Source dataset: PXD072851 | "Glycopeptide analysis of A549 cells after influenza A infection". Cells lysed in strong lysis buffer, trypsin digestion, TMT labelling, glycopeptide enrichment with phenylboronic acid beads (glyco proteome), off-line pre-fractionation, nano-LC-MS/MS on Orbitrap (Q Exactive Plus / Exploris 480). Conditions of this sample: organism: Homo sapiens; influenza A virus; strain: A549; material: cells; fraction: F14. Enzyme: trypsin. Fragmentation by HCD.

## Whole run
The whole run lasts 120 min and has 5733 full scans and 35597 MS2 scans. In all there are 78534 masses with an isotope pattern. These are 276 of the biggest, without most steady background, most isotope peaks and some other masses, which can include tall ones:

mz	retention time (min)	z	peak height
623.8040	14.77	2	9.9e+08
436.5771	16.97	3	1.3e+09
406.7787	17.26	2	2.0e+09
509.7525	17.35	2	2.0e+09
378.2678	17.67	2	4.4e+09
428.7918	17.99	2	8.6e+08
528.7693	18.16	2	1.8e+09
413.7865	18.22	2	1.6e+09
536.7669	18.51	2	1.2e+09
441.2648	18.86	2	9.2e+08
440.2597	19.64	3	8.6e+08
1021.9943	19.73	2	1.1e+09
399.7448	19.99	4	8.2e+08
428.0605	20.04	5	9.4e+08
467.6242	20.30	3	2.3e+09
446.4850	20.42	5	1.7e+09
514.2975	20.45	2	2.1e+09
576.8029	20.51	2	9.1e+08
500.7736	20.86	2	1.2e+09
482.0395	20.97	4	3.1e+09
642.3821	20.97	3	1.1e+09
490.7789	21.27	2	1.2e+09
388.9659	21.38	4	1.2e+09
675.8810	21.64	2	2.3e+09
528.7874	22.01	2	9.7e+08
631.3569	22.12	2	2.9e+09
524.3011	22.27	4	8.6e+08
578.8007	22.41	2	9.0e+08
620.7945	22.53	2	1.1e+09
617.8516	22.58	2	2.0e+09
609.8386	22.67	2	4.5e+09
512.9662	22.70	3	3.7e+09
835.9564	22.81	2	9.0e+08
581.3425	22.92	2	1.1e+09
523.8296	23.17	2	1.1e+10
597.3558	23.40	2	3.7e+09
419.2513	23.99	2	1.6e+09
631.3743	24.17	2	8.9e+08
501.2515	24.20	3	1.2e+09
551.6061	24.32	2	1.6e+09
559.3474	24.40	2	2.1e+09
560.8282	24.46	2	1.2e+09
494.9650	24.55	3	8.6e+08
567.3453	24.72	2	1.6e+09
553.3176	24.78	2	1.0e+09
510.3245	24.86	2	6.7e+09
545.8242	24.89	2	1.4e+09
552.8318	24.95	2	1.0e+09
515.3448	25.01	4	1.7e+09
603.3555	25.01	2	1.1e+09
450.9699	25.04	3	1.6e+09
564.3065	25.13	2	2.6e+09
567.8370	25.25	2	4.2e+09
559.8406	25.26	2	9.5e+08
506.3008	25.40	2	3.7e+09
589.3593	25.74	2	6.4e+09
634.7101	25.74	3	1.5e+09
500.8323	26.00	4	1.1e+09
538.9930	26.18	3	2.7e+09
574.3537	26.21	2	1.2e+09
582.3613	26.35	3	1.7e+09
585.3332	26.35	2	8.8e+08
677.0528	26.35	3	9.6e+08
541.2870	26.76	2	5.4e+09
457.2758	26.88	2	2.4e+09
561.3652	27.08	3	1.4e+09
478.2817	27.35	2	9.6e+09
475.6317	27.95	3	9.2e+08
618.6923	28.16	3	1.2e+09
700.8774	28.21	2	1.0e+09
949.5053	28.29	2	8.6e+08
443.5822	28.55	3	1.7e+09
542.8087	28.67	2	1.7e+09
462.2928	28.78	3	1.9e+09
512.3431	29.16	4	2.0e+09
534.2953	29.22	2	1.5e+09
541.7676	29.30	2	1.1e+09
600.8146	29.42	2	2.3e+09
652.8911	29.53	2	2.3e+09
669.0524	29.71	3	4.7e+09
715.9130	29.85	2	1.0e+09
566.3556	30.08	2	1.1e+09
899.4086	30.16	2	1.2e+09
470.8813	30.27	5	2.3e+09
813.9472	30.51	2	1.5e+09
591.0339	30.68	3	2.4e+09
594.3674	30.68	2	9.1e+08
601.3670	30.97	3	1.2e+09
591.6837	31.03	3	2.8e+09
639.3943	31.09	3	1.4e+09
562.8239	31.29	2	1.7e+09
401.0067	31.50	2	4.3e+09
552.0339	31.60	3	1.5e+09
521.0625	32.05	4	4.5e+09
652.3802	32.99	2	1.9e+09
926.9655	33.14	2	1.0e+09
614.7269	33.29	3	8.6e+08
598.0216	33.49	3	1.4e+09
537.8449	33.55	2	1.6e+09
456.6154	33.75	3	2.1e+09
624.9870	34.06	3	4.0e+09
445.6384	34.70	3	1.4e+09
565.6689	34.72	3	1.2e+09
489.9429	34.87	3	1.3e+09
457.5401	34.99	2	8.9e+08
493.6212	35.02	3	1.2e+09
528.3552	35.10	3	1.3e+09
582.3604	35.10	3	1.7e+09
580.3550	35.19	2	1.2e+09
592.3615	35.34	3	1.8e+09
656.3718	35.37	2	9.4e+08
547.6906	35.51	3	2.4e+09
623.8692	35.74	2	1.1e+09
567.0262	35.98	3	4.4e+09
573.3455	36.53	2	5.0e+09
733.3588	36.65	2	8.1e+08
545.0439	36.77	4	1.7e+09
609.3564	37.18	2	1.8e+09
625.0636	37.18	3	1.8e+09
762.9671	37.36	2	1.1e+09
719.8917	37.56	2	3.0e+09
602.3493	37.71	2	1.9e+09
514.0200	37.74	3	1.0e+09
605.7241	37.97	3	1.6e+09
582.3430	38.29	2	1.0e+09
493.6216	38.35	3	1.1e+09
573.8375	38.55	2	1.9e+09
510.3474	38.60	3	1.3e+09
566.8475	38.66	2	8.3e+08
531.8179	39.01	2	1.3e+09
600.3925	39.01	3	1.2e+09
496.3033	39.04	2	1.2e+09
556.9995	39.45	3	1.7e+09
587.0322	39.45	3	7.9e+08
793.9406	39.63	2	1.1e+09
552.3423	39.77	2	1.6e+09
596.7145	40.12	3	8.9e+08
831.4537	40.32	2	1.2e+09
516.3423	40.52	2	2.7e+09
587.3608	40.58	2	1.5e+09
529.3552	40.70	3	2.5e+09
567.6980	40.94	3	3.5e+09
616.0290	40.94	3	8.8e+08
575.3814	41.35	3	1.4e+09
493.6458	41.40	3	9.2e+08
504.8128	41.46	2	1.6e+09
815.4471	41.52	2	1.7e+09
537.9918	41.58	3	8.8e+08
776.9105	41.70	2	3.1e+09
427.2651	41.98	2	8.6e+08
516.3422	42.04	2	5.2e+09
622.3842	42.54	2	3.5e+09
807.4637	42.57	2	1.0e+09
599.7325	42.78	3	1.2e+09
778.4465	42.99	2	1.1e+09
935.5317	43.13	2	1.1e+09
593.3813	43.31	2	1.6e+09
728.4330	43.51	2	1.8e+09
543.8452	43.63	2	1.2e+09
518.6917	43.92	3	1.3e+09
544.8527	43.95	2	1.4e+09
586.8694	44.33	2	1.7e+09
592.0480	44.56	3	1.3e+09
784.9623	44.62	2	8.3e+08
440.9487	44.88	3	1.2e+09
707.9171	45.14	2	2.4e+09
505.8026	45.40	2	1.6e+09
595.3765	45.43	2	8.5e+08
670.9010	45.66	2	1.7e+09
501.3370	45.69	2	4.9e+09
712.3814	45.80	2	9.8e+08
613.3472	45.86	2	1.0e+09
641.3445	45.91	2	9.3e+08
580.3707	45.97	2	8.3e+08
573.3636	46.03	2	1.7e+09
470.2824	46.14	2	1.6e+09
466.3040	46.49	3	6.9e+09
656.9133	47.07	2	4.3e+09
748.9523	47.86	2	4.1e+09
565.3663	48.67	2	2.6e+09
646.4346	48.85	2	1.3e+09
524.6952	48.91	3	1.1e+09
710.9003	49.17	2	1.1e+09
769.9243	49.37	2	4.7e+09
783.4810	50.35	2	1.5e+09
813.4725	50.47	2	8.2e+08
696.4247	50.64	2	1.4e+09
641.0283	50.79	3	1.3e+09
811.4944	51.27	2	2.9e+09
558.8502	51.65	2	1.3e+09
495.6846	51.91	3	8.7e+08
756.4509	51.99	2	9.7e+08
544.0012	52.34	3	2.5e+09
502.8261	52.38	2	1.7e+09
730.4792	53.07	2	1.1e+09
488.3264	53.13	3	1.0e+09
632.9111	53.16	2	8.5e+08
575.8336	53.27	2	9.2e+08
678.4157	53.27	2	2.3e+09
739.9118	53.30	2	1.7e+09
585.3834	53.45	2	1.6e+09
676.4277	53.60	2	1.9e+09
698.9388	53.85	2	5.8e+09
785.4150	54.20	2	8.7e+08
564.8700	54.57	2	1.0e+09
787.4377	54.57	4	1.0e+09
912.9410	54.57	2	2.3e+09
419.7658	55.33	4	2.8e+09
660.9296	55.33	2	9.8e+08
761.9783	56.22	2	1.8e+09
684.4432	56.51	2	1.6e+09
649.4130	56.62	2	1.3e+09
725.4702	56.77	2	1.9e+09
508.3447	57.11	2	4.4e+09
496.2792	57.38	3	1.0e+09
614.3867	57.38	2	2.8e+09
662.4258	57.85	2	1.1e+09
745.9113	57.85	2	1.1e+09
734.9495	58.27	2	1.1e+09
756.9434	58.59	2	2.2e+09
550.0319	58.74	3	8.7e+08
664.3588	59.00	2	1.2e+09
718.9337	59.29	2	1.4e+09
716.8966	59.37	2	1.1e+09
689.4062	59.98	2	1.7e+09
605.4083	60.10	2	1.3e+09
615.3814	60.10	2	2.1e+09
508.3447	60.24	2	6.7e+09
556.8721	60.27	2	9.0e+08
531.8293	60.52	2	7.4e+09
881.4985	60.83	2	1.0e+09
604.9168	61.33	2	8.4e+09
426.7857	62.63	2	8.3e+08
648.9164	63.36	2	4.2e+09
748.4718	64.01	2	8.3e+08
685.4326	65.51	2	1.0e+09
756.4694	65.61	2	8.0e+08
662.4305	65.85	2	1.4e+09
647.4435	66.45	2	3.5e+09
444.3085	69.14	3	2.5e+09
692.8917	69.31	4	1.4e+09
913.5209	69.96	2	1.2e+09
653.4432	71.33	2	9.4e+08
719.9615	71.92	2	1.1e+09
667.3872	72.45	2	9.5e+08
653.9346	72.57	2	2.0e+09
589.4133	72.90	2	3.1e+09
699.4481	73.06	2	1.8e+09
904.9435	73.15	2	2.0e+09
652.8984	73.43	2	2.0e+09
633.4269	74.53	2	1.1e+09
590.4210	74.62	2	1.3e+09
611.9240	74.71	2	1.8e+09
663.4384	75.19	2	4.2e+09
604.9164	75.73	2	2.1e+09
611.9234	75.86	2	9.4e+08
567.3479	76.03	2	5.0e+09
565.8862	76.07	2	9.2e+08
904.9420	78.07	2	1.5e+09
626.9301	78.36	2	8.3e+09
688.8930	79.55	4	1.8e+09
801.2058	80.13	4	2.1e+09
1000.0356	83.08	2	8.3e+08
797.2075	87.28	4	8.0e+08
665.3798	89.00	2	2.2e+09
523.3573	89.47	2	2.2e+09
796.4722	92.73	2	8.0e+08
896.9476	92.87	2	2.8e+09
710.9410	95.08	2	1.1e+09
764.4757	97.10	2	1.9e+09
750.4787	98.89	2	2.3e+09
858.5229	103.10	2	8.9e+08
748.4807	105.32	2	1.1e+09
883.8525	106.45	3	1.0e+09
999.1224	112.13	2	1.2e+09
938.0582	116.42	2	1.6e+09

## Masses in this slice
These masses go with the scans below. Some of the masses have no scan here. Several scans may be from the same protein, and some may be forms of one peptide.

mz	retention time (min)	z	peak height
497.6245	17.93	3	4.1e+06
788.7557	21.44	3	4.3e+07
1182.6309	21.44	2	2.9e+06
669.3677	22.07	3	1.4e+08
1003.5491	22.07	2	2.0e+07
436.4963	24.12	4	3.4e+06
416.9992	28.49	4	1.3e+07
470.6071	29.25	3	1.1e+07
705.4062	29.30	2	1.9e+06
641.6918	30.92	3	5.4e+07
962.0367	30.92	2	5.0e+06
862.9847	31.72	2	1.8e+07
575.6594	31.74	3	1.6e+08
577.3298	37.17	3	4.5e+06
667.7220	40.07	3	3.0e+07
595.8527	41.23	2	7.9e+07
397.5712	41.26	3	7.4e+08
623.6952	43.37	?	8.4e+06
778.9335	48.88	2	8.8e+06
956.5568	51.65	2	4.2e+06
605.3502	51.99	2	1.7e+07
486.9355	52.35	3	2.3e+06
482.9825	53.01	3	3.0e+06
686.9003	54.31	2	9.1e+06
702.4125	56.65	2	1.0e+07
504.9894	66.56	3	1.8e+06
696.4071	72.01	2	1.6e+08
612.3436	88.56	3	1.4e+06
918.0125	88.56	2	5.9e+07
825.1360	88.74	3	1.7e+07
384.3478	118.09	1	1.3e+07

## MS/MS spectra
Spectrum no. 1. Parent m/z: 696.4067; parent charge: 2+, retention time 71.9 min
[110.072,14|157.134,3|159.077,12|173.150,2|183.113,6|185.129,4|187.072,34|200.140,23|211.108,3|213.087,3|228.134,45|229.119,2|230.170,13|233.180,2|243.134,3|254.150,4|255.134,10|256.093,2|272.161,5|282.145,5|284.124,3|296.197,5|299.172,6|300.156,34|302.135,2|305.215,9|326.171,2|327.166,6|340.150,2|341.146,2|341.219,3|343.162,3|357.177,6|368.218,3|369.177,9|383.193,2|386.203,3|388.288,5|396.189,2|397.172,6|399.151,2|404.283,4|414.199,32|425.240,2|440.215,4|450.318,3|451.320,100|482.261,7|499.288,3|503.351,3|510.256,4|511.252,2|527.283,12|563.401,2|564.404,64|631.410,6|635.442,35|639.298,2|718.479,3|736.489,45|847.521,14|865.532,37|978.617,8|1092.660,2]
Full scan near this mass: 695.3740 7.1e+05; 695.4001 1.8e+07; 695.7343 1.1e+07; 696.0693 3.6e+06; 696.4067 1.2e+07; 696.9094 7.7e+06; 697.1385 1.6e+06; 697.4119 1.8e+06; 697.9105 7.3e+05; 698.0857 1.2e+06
Peaks accounted for: 451.32 = y(1); 564.40 = y(2); 635.44 = y(3); 736.49 = y(4); 865.53 = y(5); 978.62 = y(6); 1092.66 = y(7); 187.07 = b(2); 300.16 = b(3); 414.20 = b(4); 527.28 = b(5); 718.48 = y(4)-18; 847.52 = y(5)-18; 282.15 = b(3)-18; 396.19 = b(4)-18; 397.17 = b(4)-17; 510.26 = b(5)-17; 639.30 = b(6)-17; 159.08 = a(2); 272.16 = a(3); 386.20 = a(4); 499.29 = a(5); 157.13 = int(AL-28); 185.13 = int(AL); 200.14 = int(LN-28); 228.13 = int(LN); 243.13 = int(IE); 284.12 = int(ETA-18); 299.17 = int(ALN); 302.14 = int(ETA); 341.22 = int(LNI); 357.18 = int(NIE); 305.22 = intact tag
Sequence: DALNIETAIK(tmtpro)
Match probability: 0.99
Other possibilities: -

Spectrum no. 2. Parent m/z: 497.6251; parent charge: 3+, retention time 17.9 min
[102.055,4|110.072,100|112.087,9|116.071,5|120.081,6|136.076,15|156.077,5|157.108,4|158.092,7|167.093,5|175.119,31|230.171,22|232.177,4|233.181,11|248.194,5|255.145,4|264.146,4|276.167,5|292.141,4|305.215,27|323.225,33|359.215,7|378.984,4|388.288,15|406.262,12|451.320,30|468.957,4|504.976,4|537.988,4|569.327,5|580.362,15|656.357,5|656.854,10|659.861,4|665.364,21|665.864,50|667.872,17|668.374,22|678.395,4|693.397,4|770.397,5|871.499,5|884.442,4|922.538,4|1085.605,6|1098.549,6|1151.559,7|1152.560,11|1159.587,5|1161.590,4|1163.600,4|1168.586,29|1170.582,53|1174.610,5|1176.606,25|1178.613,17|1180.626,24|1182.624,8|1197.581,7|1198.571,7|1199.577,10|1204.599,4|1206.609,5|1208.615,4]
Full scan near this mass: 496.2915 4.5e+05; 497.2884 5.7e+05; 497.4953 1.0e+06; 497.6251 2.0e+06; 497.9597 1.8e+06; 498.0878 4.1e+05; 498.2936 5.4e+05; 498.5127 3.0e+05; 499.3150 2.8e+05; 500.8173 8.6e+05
Peaks accounted for: 175.12 = y(1); 922.54 = y(6); 1085.61 = y(7); 406.26 = b(1); 569.33 = b(2); 656.36 = b(3); 770.40 = b(5); 884.44 = b(6); 157.11 = y(1)-18; 158.09 = y(1)-17; 112.09 = Imm-R-17; 136.08 = Imm-Y; 305.22 = intact tag
Sequence: (tmtpro)-TYSGGNK(tmtpro)R
Match probability: 0.90
Other possibilities: -

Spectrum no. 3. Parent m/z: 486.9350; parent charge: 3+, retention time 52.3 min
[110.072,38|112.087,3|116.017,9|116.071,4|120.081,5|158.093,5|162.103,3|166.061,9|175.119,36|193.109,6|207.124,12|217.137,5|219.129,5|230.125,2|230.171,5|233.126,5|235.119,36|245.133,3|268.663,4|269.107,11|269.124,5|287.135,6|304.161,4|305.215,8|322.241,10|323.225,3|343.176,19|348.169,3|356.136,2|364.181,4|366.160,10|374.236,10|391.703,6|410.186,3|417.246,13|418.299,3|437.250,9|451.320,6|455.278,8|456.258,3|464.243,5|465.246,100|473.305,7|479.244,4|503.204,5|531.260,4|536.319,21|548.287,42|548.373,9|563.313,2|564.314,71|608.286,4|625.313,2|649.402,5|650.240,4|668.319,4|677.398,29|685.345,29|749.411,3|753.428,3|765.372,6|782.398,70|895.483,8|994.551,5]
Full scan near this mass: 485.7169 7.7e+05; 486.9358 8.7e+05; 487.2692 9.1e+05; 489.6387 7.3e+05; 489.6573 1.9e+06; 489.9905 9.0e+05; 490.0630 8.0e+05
Peaks accounted for: 175.12 = y(1); 304.16 = y(2); 417.25 = y(3); 548.29 = y(4); 685.35 = y(5); 343.18 = y(5)^2; 782.40 = y(6); 391.70 = y(6)^2; 895.48 = y(7); 994.55 = y(8); 465.25 = b(1); 564.31 = b(2); 677.40 = b(3); 456.26 = b(5)^2; 158.09 = y(1)-17; 287.14 = y(2)-17; 531.26 = y(4)-17; 668.32 = y(5)-17; 765.37 = y(6)-17; 437.25 = a(1); 536.32 = a(2); 649.40 = a(3); 207.12 = int(PH-28); 217.14 = int(MI-28); 235.12 = int(PH); 245.13 = int(MI); 269.11 = int(HM); 366.16 = int(PHM); 479.24 = int(LPHM); 608.29 = int(PHMIE); 110.07 = Imm-H; 112.09 = Imm-R-17; 305.22 = intact tag
Sequence: (tmtpro)-C(cam)VLPHMIER
Match probability: 0.99
Other possibilities: -

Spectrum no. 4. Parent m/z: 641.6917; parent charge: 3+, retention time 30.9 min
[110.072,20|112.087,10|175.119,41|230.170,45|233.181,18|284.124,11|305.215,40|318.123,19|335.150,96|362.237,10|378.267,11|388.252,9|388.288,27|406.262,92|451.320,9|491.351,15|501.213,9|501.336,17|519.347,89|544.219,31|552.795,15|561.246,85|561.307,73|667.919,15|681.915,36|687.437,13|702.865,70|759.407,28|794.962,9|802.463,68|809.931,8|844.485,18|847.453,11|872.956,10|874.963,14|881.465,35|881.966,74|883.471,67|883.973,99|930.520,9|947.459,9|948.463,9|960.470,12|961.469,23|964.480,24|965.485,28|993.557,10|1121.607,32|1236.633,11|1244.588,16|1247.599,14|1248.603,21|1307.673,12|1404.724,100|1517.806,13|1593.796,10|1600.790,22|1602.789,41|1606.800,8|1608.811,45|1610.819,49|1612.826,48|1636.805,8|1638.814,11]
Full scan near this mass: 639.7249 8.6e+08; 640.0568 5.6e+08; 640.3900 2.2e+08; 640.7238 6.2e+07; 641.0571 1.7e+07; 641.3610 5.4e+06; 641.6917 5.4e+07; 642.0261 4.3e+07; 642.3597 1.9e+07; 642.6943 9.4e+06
Peaks accounted for: 175.12 = y(1); 335.15 = y(2); 561.25 = y(4); 993.56 = y(5); 1121.61 = y(6); 561.31 = y(6)^2; 1236.63 = y(7); 1307.67 = y(8); 1404.72 = y(9); 702.87 = y(9)^2; 1517.81 = y(10); 759.41 = y(10)^2; 406.26 = b(1); 519.35 = b(2); 687.44 = b(4); 802.46 = b(5); 930.52 = b(6); 681.92 = b(7)^2; 794.96 = b(9)^2; 318.12 = y(2)-17; 544.22 = y(4)-17; 552.80 = y(6)-17^2; 501.34 = b(2)-18; 378.27 = a(1); 491.35 = a(2); 284.12 = int(PAD); 844.49 = int(PADQK(tmtpro)); 112.09 = Imm-R-17; 305.22 = intact tag
Sequence: (tmtpro)-TLPADQK(tmtpro)PEC(cam)R
Match probability: 0.99
Other possibilities: -

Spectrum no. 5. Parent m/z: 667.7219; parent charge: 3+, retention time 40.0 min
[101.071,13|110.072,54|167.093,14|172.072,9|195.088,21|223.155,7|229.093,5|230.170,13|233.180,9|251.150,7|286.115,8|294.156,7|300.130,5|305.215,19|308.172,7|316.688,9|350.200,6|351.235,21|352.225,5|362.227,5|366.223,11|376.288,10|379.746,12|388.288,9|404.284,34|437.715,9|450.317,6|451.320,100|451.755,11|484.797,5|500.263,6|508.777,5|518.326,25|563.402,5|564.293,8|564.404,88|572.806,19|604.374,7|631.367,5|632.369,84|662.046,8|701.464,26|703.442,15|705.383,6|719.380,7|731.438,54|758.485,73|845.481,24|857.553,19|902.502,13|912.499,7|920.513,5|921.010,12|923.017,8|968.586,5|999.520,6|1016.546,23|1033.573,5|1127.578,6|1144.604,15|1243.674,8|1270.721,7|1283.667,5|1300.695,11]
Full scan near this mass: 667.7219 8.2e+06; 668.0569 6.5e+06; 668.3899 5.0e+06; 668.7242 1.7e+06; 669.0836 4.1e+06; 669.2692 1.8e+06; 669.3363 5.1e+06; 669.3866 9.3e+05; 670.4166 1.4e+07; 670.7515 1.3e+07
Peaks accounted for: 451.32 = y(1); 564.40 = y(2); 701.46 = y(3); 351.24 = y(3)^2; 758.49 = y(4); 379.75 = y(4)^2; 857.55 = y(5); 1270.72 = y(9); 404.28 = b(1); 518.33 = b(2); 632.37 = b(3); 731.44 = b(4); 845.48 = b(5); 902.50 = b(6); 1016.55 = b(7); 1144.60 = b(8); 1243.67 = b(9); 1300.70 = b(10); 719.38 = b(11)^2; 968.59 = y(6)-17; 484.80 = y(6)-17^2; 999.52 = b(7)-17; 1127.58 = b(8)-17; 1283.67 = b(10)-17; 376.29 = a(1); 604.37 = a(3); 703.44 = a(4); 662.05 = prec-17^3; 167.09 = int(GH-28); 172.07 = int(NG); 195.09 = int(GH); 223.16 = int(HL-28); 229.09 = int(NN); 251.15 = int(HL); 286.12 = int(NGN); 294.16 = int(VGH); 300.13 = int(GNQ); 308.17 = int(GHL); 101.07 = Imm-Q; 110.07 = Imm-H; 305.22 = intact tag
Sequence: (tmtpro)-VNNVNGNQVGHLK(tmtpro)
Match probability: 0.99
Other possibilities: -

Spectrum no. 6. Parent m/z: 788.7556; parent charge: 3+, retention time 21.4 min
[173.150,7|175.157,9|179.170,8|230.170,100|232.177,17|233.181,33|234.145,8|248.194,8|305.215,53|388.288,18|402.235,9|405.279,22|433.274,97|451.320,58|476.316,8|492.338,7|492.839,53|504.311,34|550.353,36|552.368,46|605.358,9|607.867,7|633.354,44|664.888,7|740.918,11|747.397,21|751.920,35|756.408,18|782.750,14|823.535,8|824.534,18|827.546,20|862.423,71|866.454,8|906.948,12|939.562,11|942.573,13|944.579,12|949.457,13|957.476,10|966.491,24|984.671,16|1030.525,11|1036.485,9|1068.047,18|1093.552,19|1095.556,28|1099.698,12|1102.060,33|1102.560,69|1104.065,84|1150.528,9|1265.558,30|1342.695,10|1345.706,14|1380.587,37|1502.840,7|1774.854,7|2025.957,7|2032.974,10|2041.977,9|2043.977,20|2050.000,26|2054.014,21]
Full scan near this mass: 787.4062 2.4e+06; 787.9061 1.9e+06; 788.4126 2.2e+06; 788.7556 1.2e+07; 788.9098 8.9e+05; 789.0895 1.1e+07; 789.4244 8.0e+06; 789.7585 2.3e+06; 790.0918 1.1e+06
Peaks accounted for: 451.32 = y(1); 552.37 = y(2); 984.67 = y(3); 492.84 = y(3)^2; 1099.70 = y(4); 550.35 = y(4)^2; 607.87 = y(5)^2; 664.89 = y(6)^2; 1502.84 = y(8); 751.92 = y(8)^2; 866.45 = y(10)^2; 966.49 = y(12)^2; 433.27 = b(1); 504.31 = b(2); 633.35 = b(3); 747.40 = b(4); 862.42 = b(5); 949.46 = b(6); 1036.49 = b(7); 1150.53 = b(8); 1265.56 = b(9); 1380.59 = b(10); 906.95 = b(11)^2; 957.48 = b(12)^2; 405.28 = a(1); 476.32 = a(2); 605.36 = a(3); 782.75 = prec-18^3; 305.22 = intact tag
Sequence: (tmtpro)-QAENDSSNDDK(tmtpro)TK(tmtpro)
Match probability: 0.99
Other possibilities: -

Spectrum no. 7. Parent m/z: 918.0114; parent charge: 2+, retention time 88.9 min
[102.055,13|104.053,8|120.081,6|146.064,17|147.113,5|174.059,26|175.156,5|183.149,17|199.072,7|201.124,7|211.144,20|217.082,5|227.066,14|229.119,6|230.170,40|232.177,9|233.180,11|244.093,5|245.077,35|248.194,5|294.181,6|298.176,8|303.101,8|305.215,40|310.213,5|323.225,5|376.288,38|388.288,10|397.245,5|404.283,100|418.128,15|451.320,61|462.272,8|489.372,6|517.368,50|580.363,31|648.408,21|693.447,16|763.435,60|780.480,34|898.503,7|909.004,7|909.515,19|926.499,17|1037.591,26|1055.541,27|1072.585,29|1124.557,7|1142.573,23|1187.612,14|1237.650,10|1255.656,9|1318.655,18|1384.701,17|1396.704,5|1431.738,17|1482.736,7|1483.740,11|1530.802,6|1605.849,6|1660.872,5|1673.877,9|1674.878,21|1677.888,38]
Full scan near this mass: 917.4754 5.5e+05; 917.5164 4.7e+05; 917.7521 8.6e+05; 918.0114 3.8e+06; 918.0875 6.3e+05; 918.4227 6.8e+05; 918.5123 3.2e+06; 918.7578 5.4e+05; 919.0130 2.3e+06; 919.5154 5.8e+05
Peaks accounted for: 451.32 = y(1); 580.36 = y(2); 693.45 = y(3); 780.48 = y(4); 909.52 = y(5); 1072.59 = y(6); 1187.61 = y(7); 1318.66 = y(8); 1431.74 = y(9); 404.28 = b(1); 517.37 = b(2); 648.41 = b(3); 763.44 = b(4); 926.50 = b(5); 1055.54 = b(6); 1142.57 = b(7); 1255.66 = b(8); 1384.70 = b(9); 1124.56 = b(7)-18; 1237.65 = b(8)-18; 376.29 = a(1); 489.37 = a(2); 898.50 = a(5); 909.00 = prec-18^2; 199.07 = int(ES-18); 201.12 = int(SL); 217.08 = int(ES); 102.06 = Imm-E; 104.05 = Imm-M; 305.22 = intact tag
Sequence: (tmtpro)-VIMDYESLEK(tmtpro)
Match probability: 0.99
Other possibilities: -

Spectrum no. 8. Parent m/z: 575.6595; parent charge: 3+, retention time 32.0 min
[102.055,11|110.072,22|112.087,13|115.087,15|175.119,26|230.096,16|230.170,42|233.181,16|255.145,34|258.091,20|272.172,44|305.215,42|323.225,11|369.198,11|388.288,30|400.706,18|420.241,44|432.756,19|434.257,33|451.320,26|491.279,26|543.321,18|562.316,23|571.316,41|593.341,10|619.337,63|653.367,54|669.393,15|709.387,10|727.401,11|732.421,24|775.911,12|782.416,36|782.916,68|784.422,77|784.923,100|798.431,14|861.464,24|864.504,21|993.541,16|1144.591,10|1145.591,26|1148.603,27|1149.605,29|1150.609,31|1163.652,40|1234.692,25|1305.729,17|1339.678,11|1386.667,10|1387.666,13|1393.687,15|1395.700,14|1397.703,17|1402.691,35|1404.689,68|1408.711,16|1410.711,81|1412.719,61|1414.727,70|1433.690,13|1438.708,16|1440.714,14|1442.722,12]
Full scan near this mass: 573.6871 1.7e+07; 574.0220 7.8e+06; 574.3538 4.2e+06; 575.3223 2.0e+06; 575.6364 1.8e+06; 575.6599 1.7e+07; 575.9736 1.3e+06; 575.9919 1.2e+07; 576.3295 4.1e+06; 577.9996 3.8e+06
Peaks accounted for: 175.12 = y(1); 272.17 = y(2); 864.50 = y(4); 432.76 = y(4)^2; 993.54 = y(5); 1163.65 = y(7); 1234.69 = y(8); 1305.73 = y(9); 653.37 = y(9)^2; 420.24 = b(1); 491.28 = b(2); 562.32 = b(3); 619.34 = b(4); 732.42 = b(5); 861.46 = b(6); 727.40 = b(8)^2; 255.15 = y(2)-17; 102.06 = Imm-E; 112.09 = Imm-R-17; 305.22 = intact tag
Sequence: (tmtpro)-DAAGLEC(cam)K(tmtpro)PR
Match probability: 0.99
Other possibilities: -

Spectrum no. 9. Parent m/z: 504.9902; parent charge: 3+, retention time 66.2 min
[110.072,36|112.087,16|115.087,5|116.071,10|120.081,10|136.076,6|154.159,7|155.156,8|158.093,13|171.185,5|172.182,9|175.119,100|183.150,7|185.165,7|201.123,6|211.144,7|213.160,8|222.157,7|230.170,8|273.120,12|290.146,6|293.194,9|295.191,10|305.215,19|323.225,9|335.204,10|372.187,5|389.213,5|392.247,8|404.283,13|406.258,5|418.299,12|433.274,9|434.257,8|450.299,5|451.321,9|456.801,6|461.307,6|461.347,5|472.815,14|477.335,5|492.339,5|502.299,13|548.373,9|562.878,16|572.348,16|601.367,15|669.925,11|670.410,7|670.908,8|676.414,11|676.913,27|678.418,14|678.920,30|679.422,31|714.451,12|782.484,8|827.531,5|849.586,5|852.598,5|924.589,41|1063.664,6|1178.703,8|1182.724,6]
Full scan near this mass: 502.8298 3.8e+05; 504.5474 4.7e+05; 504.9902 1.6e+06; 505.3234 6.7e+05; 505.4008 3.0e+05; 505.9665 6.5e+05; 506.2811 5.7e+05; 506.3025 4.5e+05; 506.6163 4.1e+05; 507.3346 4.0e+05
Peaks accounted for: 175.12 = y(1); 290.15 = y(2); 389.21 = y(3); 502.30 = y(4); 601.37 = y(5); 714.45 = y(6); 827.53 = y(7); 924.59 = y(8); 433.27 = b(1); 295.19 = b(2)^2; 456.80 = b(5)^2; 562.88 = b(7)^2; 669.93 = b(9)^2; 158.09 = y(1)-17; 273.12 = y(2)-17; 372.19 = y(3)-17; 1063.66 = y(9)-17; 572.35 = b(2)-17; 335.20 = b(3)-17^2; 782.48 = b(4)-17; 183.15 = int(PL-28); 185.17 = int(LV-28); 211.14 = int(PL); 213.16 = int(LV); 112.09 = Imm-R-17; 305.22 = intact tag
Sequence: (tmtpro)-QRPLLVLVDR
Match probability: 0.99
Other possibilities: -

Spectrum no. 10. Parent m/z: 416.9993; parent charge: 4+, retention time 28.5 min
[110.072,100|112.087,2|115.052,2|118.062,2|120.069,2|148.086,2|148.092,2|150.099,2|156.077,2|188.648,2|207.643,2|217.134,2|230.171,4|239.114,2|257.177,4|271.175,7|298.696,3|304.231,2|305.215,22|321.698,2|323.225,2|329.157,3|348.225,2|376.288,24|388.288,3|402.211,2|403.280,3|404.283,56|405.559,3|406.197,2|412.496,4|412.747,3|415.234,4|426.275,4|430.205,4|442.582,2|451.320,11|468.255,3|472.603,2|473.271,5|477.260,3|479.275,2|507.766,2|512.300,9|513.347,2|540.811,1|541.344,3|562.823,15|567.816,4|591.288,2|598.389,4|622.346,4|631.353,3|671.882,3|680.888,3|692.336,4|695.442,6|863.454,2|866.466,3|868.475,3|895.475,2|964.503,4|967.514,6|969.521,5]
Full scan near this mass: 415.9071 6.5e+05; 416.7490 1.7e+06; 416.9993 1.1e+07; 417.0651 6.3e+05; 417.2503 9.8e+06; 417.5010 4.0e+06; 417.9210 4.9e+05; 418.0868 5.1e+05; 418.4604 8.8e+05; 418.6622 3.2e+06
Peaks accounted for: 451.32 = y(1); 598.39 = y(2); 695.44 = y(3); 348.23 = y(3)^2; 426.28 = y(4)^2; 512.30 = y(6)^2; 562.82 = y(7)^2; 631.35 = y(8)^2; 404.28 = b(1); 541.34 = b(2); 271.18 = b(2)^2; 321.70 = b(3)^2; 405.56 = b(8)^3; 622.35 = y(8)-18^2; 477.26 = b(6)-17^2; 376.29 = a(1); 513.35 = a(2); 412.50 = prec-18^4; 412.75 = prec-17^4; 239.11 = int(HT); 329.16 = int(GDR); 430.21 = int(TGDR); 110.07 = Imm-H; 112.09 = Imm-R-17; 305.22 = intact tag
Sequence: (tmtpro)-VHTGDRPFK(tmtpro)
Match probability: 0.98
Other possibilities: -

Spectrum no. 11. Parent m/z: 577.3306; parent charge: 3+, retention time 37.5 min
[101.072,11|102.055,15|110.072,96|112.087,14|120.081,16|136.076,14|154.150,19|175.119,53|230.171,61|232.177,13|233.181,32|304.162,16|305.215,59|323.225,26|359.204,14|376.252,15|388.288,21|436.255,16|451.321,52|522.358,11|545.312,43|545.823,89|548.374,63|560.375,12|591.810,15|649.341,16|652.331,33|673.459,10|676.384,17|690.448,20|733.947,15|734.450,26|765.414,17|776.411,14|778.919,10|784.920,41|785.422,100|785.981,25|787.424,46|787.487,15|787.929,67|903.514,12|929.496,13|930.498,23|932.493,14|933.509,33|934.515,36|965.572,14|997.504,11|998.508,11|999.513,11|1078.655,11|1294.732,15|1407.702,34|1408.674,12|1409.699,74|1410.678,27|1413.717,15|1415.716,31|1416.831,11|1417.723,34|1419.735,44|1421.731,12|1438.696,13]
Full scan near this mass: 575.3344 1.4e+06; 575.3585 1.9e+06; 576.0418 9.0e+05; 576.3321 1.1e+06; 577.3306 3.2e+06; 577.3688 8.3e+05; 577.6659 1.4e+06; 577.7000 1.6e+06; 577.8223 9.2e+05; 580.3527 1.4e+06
Peaks accounted for: 451.32 = y(1); 548.37 = y(2); 965.57 = y(6); 1078.66 = y(7); 1294.73 = y(9); 436.26 = b(1); 652.33 = b(3); 765.41 = b(4); 591.81 = b(8)^2; 102.06 = Imm-E; 112.09 = Imm-R-17; 305.22 = intact tag
Sequence: (tmtpro)-MSELSSSRPK(tmtpro)
Match probability: 0.90
Other possibilities: -

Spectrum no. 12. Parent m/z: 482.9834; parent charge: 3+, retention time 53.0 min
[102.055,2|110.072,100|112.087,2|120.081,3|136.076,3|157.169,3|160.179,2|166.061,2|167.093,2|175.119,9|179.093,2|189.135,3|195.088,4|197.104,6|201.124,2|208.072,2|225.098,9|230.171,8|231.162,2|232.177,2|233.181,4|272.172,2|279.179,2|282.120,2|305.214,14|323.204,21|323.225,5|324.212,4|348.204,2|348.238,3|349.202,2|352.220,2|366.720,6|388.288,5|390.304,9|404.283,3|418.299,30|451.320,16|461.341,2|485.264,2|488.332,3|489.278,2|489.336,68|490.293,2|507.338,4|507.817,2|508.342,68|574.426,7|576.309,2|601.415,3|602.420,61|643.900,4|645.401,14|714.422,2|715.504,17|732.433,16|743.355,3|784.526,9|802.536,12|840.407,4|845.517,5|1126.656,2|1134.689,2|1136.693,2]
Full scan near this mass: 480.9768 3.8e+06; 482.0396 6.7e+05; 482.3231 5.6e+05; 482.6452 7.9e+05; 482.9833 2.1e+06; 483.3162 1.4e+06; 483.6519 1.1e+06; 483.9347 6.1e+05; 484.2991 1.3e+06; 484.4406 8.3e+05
Peaks accounted for: 451.32 = y(1); 508.34 = y(2); 645.40 = y(3); 323.20 = y(3)^2; 732.43 = y(4); 366.72 = y(4)^2; 845.52 = y(5); 418.30 = b(1); 489.34 = b(2); 602.42 = b(3); 715.50 = b(4); 802.54 = b(5); 714.42 = y(4)-18; 784.53 = b(5)-18; 390.30 = a(1); 461.34 = a(2); 574.43 = a(3); 167.09 = int(HG-28); 195.09 = int(HG); 197.10 = int(SH-28); 201.12 = int(IS); 225.10 = int(SH); 282.12 = int(SHG); 110.07 = Imm-H; 305.21 = intact tag
Sequence: (tmtpro)-IAIISHGK(tmtpro)
Match probability: 0.99
Other possibilities: -

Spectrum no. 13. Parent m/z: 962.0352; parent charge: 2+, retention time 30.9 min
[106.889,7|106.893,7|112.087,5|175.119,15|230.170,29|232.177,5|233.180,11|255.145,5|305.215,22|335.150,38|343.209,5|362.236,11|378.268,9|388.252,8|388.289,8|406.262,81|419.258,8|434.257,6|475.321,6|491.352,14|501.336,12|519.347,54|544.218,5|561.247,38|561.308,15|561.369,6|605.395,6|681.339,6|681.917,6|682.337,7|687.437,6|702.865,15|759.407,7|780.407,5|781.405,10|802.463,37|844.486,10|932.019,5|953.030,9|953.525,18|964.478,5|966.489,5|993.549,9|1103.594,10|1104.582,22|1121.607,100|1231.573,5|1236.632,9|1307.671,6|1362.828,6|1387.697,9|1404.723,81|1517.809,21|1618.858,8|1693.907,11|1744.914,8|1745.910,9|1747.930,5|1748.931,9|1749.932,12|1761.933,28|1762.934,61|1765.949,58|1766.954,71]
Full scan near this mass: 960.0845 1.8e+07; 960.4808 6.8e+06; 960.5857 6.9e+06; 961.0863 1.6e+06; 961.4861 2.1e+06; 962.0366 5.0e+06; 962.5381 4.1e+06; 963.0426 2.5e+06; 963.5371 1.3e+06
Same neutral mass as scan 4, in a different charge state and at about the same time. Shared peaks include that scan's y(6), y(6)^2, y(7), y(8), y(9), y(9)^2, y(10) and y(10)^2.
Peaks accounted for: 175.12 = y(1); 335.15 = y(2); 561.25 = y(4); 993.55 = y(5); 1121.61 = y(6); 561.31 = y(6)^2; 1236.63 = y(7); 1307.67 = y(8); 1404.72 = y(9); 702.87 = y(9)^2; 1517.81 = y(10); 759.41 = y(10)^2; 406.26 = b(1); 519.35 = b(2); 687.44 = b(4); 802.46 = b(5); 1362.83 = b(7); 681.92 = b(7)^2; 544.22 = y(4)-17; 1103.59 = y(6)-18; 1104.58 = y(6)-17; 1387.70 = y(9)-17; 501.34 = b(2)-18; 378.27 = a(1); 491.35 = a(2); 953.03 = prec-18^2; 953.53 = prec-17^2; 561.37 = int(QK(tmtpro)); 844.49 = int(PADQK(tmtpro)); 112.09 = Imm-R-17; 305.22 = intact tag
Sequence: (tmtpro)-TLPADQK(tmtpro)PEC(cam)R
Match probability: 0.99
Other possibilities: -

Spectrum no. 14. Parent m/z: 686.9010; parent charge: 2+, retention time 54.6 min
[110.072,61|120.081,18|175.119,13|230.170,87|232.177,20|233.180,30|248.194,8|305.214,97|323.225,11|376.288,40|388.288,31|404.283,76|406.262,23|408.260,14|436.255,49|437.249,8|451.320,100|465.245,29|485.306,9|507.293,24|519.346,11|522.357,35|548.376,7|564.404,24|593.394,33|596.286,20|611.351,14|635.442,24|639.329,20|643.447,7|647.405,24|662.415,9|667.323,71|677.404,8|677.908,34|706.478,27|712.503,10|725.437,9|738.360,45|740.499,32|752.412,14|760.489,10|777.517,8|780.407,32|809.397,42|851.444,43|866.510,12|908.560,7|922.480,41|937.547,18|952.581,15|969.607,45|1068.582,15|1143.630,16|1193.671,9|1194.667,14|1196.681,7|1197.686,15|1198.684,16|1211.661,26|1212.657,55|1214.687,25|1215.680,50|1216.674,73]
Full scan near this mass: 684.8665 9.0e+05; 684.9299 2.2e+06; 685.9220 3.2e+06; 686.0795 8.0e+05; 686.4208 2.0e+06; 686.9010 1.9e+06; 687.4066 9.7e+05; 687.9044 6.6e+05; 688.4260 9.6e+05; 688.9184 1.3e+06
Peaks accounted for: 451.32 = y(1); 522.36 = y(2); 593.39 = y(3); 706.48 = y(4); 866.51 = y(5); 937.55 = y(6); 436.26 = b(1); 507.29 = b(2); 667.32 = b(3); 780.41 = b(4); 851.44 = b(5); 922.48 = b(6); 408.26 = a(1); 639.33 = a(3); 752.41 = a(4); 305.21 = intact tag
Sequence: (tmtpro)-MAC(cam)LAAK(tmtpro)
Match probability: 0.95
Other possibilities: -

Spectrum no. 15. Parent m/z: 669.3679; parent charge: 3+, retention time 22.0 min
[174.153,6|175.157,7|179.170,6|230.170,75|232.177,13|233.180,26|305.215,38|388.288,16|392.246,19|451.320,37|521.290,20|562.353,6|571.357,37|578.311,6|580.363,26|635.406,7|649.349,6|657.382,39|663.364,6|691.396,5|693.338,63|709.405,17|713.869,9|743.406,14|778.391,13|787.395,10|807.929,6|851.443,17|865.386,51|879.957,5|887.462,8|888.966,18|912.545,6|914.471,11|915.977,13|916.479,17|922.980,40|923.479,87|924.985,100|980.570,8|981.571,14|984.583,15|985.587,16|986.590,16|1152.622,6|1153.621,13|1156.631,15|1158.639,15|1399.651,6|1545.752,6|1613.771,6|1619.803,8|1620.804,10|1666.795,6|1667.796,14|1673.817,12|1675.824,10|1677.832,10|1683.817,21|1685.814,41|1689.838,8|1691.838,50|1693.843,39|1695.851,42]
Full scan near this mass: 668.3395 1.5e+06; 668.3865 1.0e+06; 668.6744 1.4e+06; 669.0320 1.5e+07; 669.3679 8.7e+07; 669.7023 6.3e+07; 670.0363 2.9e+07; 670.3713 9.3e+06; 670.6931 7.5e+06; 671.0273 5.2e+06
Peaks accounted for: 451.32 = y(1); 580.36 = y(2); 709.41 = y(3); 571.36 = y(4)^2; 657.38 = y(6)^2; 743.41 = y(8)^2; 807.93 = y(9)^2; 392.25 = b(1); 521.29 = b(2); 578.31 = b(3); 693.34 = b(4); 865.39 = b(6); 649.35 = b(7)^2; 713.87 = b(8)^2; 778.39 = b(9)^2; 562.35 = y(2)-18; 691.40 = y(3)-18; 663.36 = prec-18^3; 305.22 = intact tag
Sequence: (tmtpro)-SEGDGDK(tmtpro)EEK(tmtpro)
Match probability: 0.99
Other possibilities: -

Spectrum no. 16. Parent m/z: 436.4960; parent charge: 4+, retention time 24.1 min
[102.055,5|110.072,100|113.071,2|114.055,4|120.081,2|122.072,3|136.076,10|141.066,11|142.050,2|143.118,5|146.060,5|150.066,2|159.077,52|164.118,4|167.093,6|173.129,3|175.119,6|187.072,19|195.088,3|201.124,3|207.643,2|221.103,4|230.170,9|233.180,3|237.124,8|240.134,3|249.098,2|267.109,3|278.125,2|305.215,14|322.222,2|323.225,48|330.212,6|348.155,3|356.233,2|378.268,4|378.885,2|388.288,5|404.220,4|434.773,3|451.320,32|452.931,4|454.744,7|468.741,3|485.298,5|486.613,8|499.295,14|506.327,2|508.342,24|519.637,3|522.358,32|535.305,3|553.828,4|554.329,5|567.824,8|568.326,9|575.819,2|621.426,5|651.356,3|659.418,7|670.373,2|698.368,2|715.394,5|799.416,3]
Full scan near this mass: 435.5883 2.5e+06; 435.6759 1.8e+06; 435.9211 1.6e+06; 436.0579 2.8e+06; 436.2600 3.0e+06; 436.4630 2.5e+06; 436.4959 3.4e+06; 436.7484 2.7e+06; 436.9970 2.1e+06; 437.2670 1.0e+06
Peaks accounted for: none made
Sequence: no confident match

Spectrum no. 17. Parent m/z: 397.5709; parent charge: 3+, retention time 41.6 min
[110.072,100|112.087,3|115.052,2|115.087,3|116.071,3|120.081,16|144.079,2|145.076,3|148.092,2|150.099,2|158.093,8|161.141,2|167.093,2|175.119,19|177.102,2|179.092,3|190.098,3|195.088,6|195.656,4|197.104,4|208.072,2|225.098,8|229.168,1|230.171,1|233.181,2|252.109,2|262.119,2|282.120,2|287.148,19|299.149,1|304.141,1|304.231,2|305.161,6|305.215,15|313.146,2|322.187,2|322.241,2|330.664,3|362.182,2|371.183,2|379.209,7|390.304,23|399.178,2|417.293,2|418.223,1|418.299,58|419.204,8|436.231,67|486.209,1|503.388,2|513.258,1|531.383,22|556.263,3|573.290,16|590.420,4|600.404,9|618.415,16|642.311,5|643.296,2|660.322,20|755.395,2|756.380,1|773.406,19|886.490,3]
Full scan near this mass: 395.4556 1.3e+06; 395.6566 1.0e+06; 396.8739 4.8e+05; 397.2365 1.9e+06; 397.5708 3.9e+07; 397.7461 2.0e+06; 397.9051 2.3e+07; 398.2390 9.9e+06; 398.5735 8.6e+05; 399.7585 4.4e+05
Peaks accounted for: 175.12 = y(1); 322.19 = y(2); 379.21 = y(3); 436.23 = y(4); 573.29 = y(5); 287.15 = y(5)^2; 660.32 = y(6); 330.66 = y(6)^2; 773.41 = y(7); 418.30 = b(1); 531.38 = b(2); 618.42 = b(3); 158.09 = y(1)-17; 305.16 = y(2)-17; 362.18 = y(3)-17; 418.22 = y(4)-18; 419.20 = y(4)-17; 556.26 = y(5)-17; 642.31 = y(6)-18; 643.30 = y(6)-17; 755.40 = y(7)-18; 756.38 = y(7)-17; 600.40 = b(3)-18; 390.30 = a(1); 503.39 = a(2); 590.42 = a(3); 167.09 = int(HG-28); 195.09 = int(HG); 197.10 = int(SH-28); 225.10 = int(SH); 252.11 = int(HGG); 262.12 = int(GGF); 282.12 = int(SHG); 399.18 = int(HGGF); 110.07 = Imm-H; 112.09 = Imm-R-17; 120.08 = Imm-F; 305.22 = intact tag
Sequence: (tmtpro)-ILSHGGFR
Match probability: 0.99
Other possibilities: -

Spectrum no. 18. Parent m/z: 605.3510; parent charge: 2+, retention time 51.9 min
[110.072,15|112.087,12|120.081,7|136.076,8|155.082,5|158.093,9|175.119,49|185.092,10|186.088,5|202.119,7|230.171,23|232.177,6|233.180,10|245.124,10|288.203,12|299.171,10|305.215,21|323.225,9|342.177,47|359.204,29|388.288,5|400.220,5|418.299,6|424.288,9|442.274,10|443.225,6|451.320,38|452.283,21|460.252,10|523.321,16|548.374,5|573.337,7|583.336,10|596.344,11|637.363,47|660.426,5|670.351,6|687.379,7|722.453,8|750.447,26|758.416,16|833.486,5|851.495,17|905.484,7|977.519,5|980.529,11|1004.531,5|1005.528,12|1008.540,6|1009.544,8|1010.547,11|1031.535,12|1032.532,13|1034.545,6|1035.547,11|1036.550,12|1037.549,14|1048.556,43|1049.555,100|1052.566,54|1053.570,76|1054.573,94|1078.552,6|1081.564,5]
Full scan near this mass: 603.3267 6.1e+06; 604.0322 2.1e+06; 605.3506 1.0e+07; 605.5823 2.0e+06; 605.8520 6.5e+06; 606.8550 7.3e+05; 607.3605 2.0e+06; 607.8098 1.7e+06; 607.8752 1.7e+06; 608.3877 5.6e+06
Peaks accounted for: 175.12 = y(1); 359.20 = y(3); 460.25 = y(4); 573.34 = y(5); 687.38 = y(6); 758.42 = y(7); 452.28 = b(1); 523.32 = b(2); 637.36 = b(3); 750.45 = b(4); 851.50 = b(5); 158.09 = y(1)-17; 245.12 = y(2)-17; 342.18 = y(3)-17; 443.23 = y(4)-17; 670.35 = y(6)-17; 833.49 = b(5)-18; 424.29 = a(1); 722.45 = a(4); 596.34 = prec-18^2; 299.17 = int(ANL); 400.22 = int(ANLT); 112.09 = Imm-R-17; 120.08 = Imm-F; 305.22 = intact tag
Sequence: (tmtpro)-FANLTPSR
Match probability: 0.99
Other possibilities: -

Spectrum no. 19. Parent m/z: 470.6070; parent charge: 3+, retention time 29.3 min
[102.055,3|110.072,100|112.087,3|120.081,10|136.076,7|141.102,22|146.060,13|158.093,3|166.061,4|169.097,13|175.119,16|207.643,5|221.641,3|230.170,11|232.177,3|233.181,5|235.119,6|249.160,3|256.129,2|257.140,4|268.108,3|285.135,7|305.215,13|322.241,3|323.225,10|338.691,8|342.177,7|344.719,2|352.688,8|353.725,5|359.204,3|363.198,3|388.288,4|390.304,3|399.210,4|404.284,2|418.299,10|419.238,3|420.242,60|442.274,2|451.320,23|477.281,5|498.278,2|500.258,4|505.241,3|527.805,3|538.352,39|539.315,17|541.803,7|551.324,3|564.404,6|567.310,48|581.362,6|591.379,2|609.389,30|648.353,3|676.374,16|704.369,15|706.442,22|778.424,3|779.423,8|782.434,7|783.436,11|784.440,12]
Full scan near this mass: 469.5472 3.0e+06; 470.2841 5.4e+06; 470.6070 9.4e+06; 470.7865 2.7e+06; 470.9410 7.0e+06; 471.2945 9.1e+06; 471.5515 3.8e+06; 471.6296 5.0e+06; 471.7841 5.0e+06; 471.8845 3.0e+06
Peaks accounted for: 451.32 = y(1); 538.35 = y(2); 609.39 = y(3); 706.44 = y(4); 353.73 = y(4)^2; 420.24 = b(1); 567.31 = b(2); 704.37 = b(3); 352.69 = b(3)^2; 591.38 = y(3)-18; 344.72 = y(4)-18^2; 539.32 = a(2); 676.37 = a(3); 141.10 = int(PA-28); 169.10 = int(PA); 235.12 = int(HP); 256.13 = int(PAS); 257.14 = int(FH-28); 285.14 = int(FH); 110.07 = Imm-H; 120.08 = Imm-F; 305.22 = intact tag
Sequence: (tmtpro)-DFHPASK(tmtpro)
Match probability: 0.99
Other possibilities: -

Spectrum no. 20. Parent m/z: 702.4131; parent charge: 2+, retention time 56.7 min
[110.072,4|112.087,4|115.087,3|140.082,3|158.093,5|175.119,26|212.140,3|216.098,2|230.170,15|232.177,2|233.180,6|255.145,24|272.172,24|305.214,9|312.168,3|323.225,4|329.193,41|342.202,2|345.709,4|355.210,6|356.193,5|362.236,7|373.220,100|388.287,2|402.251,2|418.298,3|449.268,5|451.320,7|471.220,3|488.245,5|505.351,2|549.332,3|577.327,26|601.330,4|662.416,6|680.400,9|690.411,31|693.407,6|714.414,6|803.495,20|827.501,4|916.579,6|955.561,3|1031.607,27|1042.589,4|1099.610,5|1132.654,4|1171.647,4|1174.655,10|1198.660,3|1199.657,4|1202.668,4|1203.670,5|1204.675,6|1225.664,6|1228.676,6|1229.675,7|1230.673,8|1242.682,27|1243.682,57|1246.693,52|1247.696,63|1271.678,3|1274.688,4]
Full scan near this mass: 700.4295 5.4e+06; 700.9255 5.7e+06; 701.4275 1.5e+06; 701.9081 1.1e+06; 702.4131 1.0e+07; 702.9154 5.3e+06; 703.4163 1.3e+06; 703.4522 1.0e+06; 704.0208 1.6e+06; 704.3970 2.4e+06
Peaks accounted for: 175.12 = y(1); 272.17 = y(2); 373.22 = y(3); 488.25 = y(4); 601.33 = y(5); 714.41 = y(6); 827.50 = y(7); 955.56 = y(8); 1042.59 = y(9); 362.24 = b(1); 449.27 = b(2); 577.33 = b(3); 690.41 = b(4); 803.50 = b(5); 916.58 = b(6); 1031.61 = b(7); 1132.65 = b(8); 158.09 = y(1)-17; 255.15 = y(2)-17; 355.21 = y(3)-18; 356.19 = y(3)-17; 471.22 = y(4)-17; 549.33 = a(3); 662.42 = a(4); 693.41 = prec-18^2; 216.10 = int(SQ); 342.20 = int(LLD); 112.09 = Imm-R-17; 305.21 = intact tag
Sequence: (tmtpro)-GSQILLDTPR
Match probability: 0.99
Other possibilities: -

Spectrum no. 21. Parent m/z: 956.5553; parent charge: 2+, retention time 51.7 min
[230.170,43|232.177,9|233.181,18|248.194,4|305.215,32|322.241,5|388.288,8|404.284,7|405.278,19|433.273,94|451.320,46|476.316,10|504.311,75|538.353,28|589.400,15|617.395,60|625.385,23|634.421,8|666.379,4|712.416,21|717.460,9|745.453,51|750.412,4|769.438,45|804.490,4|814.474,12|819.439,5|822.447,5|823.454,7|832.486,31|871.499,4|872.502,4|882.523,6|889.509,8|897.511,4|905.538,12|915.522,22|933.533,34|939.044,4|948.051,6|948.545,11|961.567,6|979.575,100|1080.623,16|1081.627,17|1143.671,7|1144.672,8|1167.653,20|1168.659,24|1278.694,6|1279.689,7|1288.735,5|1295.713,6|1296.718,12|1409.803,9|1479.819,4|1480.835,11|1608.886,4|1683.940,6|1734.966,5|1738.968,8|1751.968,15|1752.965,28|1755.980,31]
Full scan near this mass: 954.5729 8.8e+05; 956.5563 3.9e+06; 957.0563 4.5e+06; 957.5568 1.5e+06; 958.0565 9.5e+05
Peaks accounted for: 451.32 = y(1); 538.35 = y(2); 625.39 = y(3); 712.42 = y(4); 769.44 = y(5); 882.52 = y(6); 979.58 = y(7); 1080.62 = y(8); 1167.65 = y(9); 1295.71 = y(10); 433.27 = b(1); 504.31 = b(2); 617.40 = b(3); 745.45 = b(4); 832.49 = b(5); 933.53 = b(6); 1143.67 = b(8); 961.57 = y(7)-18; 1278.69 = y(10)-17; 814.47 = b(5)-18; 915.52 = b(6)-18; 405.28 = a(1); 476.32 = a(2); 589.40 = a(3); 717.46 = a(4); 804.49 = a(5); 905.54 = a(6); 305.22 = intact tag; 1081.63 = y(8) isotope; 1144.67 = b(8) isotope; 1168.66 = y(9) isotope; 1279.69 = y(10)-17 isotope
Sequence: (tmtpro)-QALQSTPLGSSSK(tmtpro)
Match probability: 0.99
Other possibilities: -

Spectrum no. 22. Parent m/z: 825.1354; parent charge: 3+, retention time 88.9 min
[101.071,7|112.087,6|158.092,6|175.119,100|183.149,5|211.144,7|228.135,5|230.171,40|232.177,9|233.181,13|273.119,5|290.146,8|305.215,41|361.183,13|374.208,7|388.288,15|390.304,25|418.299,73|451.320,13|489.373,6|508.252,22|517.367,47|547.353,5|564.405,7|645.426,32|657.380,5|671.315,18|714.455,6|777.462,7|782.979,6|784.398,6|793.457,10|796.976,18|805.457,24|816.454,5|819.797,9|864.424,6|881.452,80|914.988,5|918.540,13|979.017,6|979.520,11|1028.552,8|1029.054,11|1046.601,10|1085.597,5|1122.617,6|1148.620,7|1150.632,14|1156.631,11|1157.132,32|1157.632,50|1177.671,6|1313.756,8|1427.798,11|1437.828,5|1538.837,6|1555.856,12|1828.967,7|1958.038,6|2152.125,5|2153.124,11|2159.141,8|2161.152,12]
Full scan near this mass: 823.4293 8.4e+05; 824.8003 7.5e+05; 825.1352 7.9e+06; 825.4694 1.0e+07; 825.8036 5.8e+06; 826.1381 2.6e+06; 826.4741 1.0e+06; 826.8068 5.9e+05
Peaks accounted for: 175.12 = y(1); 290.15 = y(2); 361.18 = y(3); 508.25 = y(4); 671.32 = y(5); 784.40 = y(6); 881.45 = y(7); 1313.76 = y(8); 657.38 = y(8)^2; 1427.80 = y(9); 1555.86 = y(10); 1828.97 = y(12); 914.99 = y(12)^2; 979.02 = y(13)^2; 1028.55 = y(14)^2; 418.30 = b(1); 517.37 = b(2); 645.43 = b(3); 805.46 = b(4); 918.54 = b(5); 1046.60 = b(6); 796.98 = b(8)^2; 158.09 = y(1)-17; 273.12 = y(2)-17; 864.42 = y(7)-17; 1538.84 = y(10)-17; 390.30 = a(1); 489.37 = a(2); 777.46 = a(4); 183.15 = int(PL-28); 211.14 = int(PL); 228.14 = int(VQ); 374.21 = int(PLY); 547.35 = int(NK(tmtpro)); 101.07 = Imm-Q; 112.09 = Imm-R-17; 305.22 = intact tag; 979.52 = y(13)^2 isotope; 1029.05 = y(14)^2 isotope
Sequence: (tmtpro)-LVQC(cam)IQNK(tmtpro)PLYFADR
Match probability: 0.99
Other possibilities: -

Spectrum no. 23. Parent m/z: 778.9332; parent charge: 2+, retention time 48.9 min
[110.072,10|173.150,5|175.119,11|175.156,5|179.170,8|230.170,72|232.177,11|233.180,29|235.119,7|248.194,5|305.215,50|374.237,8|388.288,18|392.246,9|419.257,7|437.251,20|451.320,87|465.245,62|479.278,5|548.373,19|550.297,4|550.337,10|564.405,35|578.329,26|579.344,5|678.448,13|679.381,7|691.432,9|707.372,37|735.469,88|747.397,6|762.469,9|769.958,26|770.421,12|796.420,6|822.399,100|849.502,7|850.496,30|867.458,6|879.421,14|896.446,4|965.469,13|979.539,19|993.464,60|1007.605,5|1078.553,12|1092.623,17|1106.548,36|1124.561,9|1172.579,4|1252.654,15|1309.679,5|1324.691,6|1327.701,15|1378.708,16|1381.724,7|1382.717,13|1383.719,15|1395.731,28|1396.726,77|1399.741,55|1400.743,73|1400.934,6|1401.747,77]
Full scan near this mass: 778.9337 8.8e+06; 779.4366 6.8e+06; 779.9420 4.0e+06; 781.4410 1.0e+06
Peaks accounted for: 451.32 = y(1); 564.41 = y(2); 678.45 = y(3); 735.47 = y(4); 850.50 = y(5); 979.54 = y(6); 1092.62 = y(7); 465.25 = b(1); 578.33 = b(2); 707.37 = b(3); 822.40 = b(4); 879.42 = b(5); 993.46 = b(6); 1106.55 = b(7); 437.25 = a(1); 550.34 = a(2); 679.38 = a(3); 965.47 = a(6); 1078.55 = a(7); 770.42 = prec-17^2; 305.22 = intact tag
Sequence: (tmtpro)-C(cam)LEN(deam)GNLK(tmtpro)
Match probability: 0.99
Other possibilities: -

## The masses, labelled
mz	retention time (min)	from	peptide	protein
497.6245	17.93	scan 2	(tmtpro)-TYSGGNK(tmtpro)R	ABCA2 (or a close relative)
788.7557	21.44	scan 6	(tmtpro)-QAENDSSNDDK(tmtpro)TK(tmtpro)	SRRT
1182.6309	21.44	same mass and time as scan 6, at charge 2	(tmtpro)-QAENDSSNDDK(tmtpro)TK(tmtpro)	SRRT
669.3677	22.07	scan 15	(tmtpro)-SEGDGDK(tmtpro)EEK(tmtpro)	SRRT
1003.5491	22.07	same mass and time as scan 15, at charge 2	(tmtpro)-SEGDGDK(tmtpro)EEK(tmtpro)	SRRT
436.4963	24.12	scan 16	not assigned	-
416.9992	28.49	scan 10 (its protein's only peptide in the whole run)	(tmtpro)-VHTGDRPFK(tmtpro)	ZNF668 (rests on one peptide)
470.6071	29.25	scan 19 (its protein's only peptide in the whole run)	(tmtpro)-DFHPASK(tmtpro)	CIR1 (rests on one peptide)
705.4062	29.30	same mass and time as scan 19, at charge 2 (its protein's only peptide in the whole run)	(tmtpro)-DFHPASK(tmtpro)	CIR1 (rests on one peptide)
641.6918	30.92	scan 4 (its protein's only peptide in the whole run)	(tmtpro)-TLPADQK(tmtpro)PEC(cam)R	FTO (rests on one peptide)
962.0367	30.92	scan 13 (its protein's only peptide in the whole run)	(tmtpro)-TLPADQK(tmtpro)PEC(cam)R	FTO (rests on one peptide)
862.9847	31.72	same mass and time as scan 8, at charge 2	(tmtpro)-DAAGLEC(cam)K(tmtpro)PR	SRRT
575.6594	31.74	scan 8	(tmtpro)-DAAGLEC(cam)K(tmtpro)PR	SRRT
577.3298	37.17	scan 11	(tmtpro)-MSELSSSRPK(tmtpro)	HLTF
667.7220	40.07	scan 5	(tmtpro)-VNNVNGNQVGHLK(tmtpro)	HLTF
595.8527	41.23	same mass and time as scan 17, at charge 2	(tmtpro)-ILSHGGFR	ILF2
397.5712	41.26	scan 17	(tmtpro)-ILSHGGFR	ILF2
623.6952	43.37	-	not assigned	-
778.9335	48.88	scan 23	(tmtpro)-C(cam)LEN(deam)GNLK(tmtpro)	DHRS7
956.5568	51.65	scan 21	(tmtpro)-QALQSTPLGSSSK(tmtpro)	SEC16A
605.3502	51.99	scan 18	(tmtpro)-FANLTPSR	SEC16A
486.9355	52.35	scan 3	(tmtpro)-C(cam)VLPHMIER	DHRS7
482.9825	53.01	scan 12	(tmtpro)-IAIISHGK(tmtpro)	ABCA2 (or a close relative)
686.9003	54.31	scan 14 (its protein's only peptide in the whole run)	(tmtpro)-MAC(cam)LAAK(tmtpro)	MYO19 (rests on one peptide)
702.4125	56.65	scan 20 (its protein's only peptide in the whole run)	(tmtpro)-GSQILLDTPR	S100PBP (rests on one peptide)
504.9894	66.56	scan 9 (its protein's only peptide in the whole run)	(tmtpro)-QRPLLVLVDR	SCFD1 (rests on one peptide)
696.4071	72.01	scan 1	DALNIETAIK(tmtpro)	ANXA2 (or a close relative)
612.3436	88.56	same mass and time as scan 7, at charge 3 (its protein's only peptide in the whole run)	(tmtpro)-VIMDYESLEK(tmtpro)	PNP (rests on one peptide)
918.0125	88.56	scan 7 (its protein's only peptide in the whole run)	(tmtpro)-VIMDYESLEK(tmtpro)	PNP (rests on one peptide)
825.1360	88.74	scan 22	(tmtpro)-LVQC(cam)IQNK(tmtpro)PLYFADR	ANXA2
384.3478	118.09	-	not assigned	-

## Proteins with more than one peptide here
- Scans 1 and 22: 2 peptides of Annexin A2 (ANXA2, P07355). These scans cover residues 38-47 and 259-273 of its 339 residues. 1 of the peptides could also come from a close relative.
- Scans 2 and 12: 2 peptides of ATP-binding cassette sub-family A member 2 (ABCA2, Q9BZC7). These scans cover residues 1191-1198 and 2185-2192 of its 2435 residues. Each could also come from a close relative.
- Scans 3 and 23: 2 peptides of Dehydrogenase/reductase SDR family member 7 (DHRS7, Q9Y394). These scans cover residues 94-101 and 172-180 of its 339 residues.
- Scans 5 and 11: 2 peptides of Helicase-like transcription factor (HLTF, Q14527). These scans cover residues 100-112 and 377-386 of its 1009 residues.
- Scans 6, 8 and 15: 3 peptides of Serrate RNA effector molecule homolog (SRRT, Q9BXP5). These scans cover residues 314-326, 328-337 and 406-415 of its 876 residues.
- Scans 18 and 21: 2 peptides of Protein transport protein Sec16A (SEC16A, O15027). These scans cover residues 60-72 and 2050-2057 of its 2357 residues.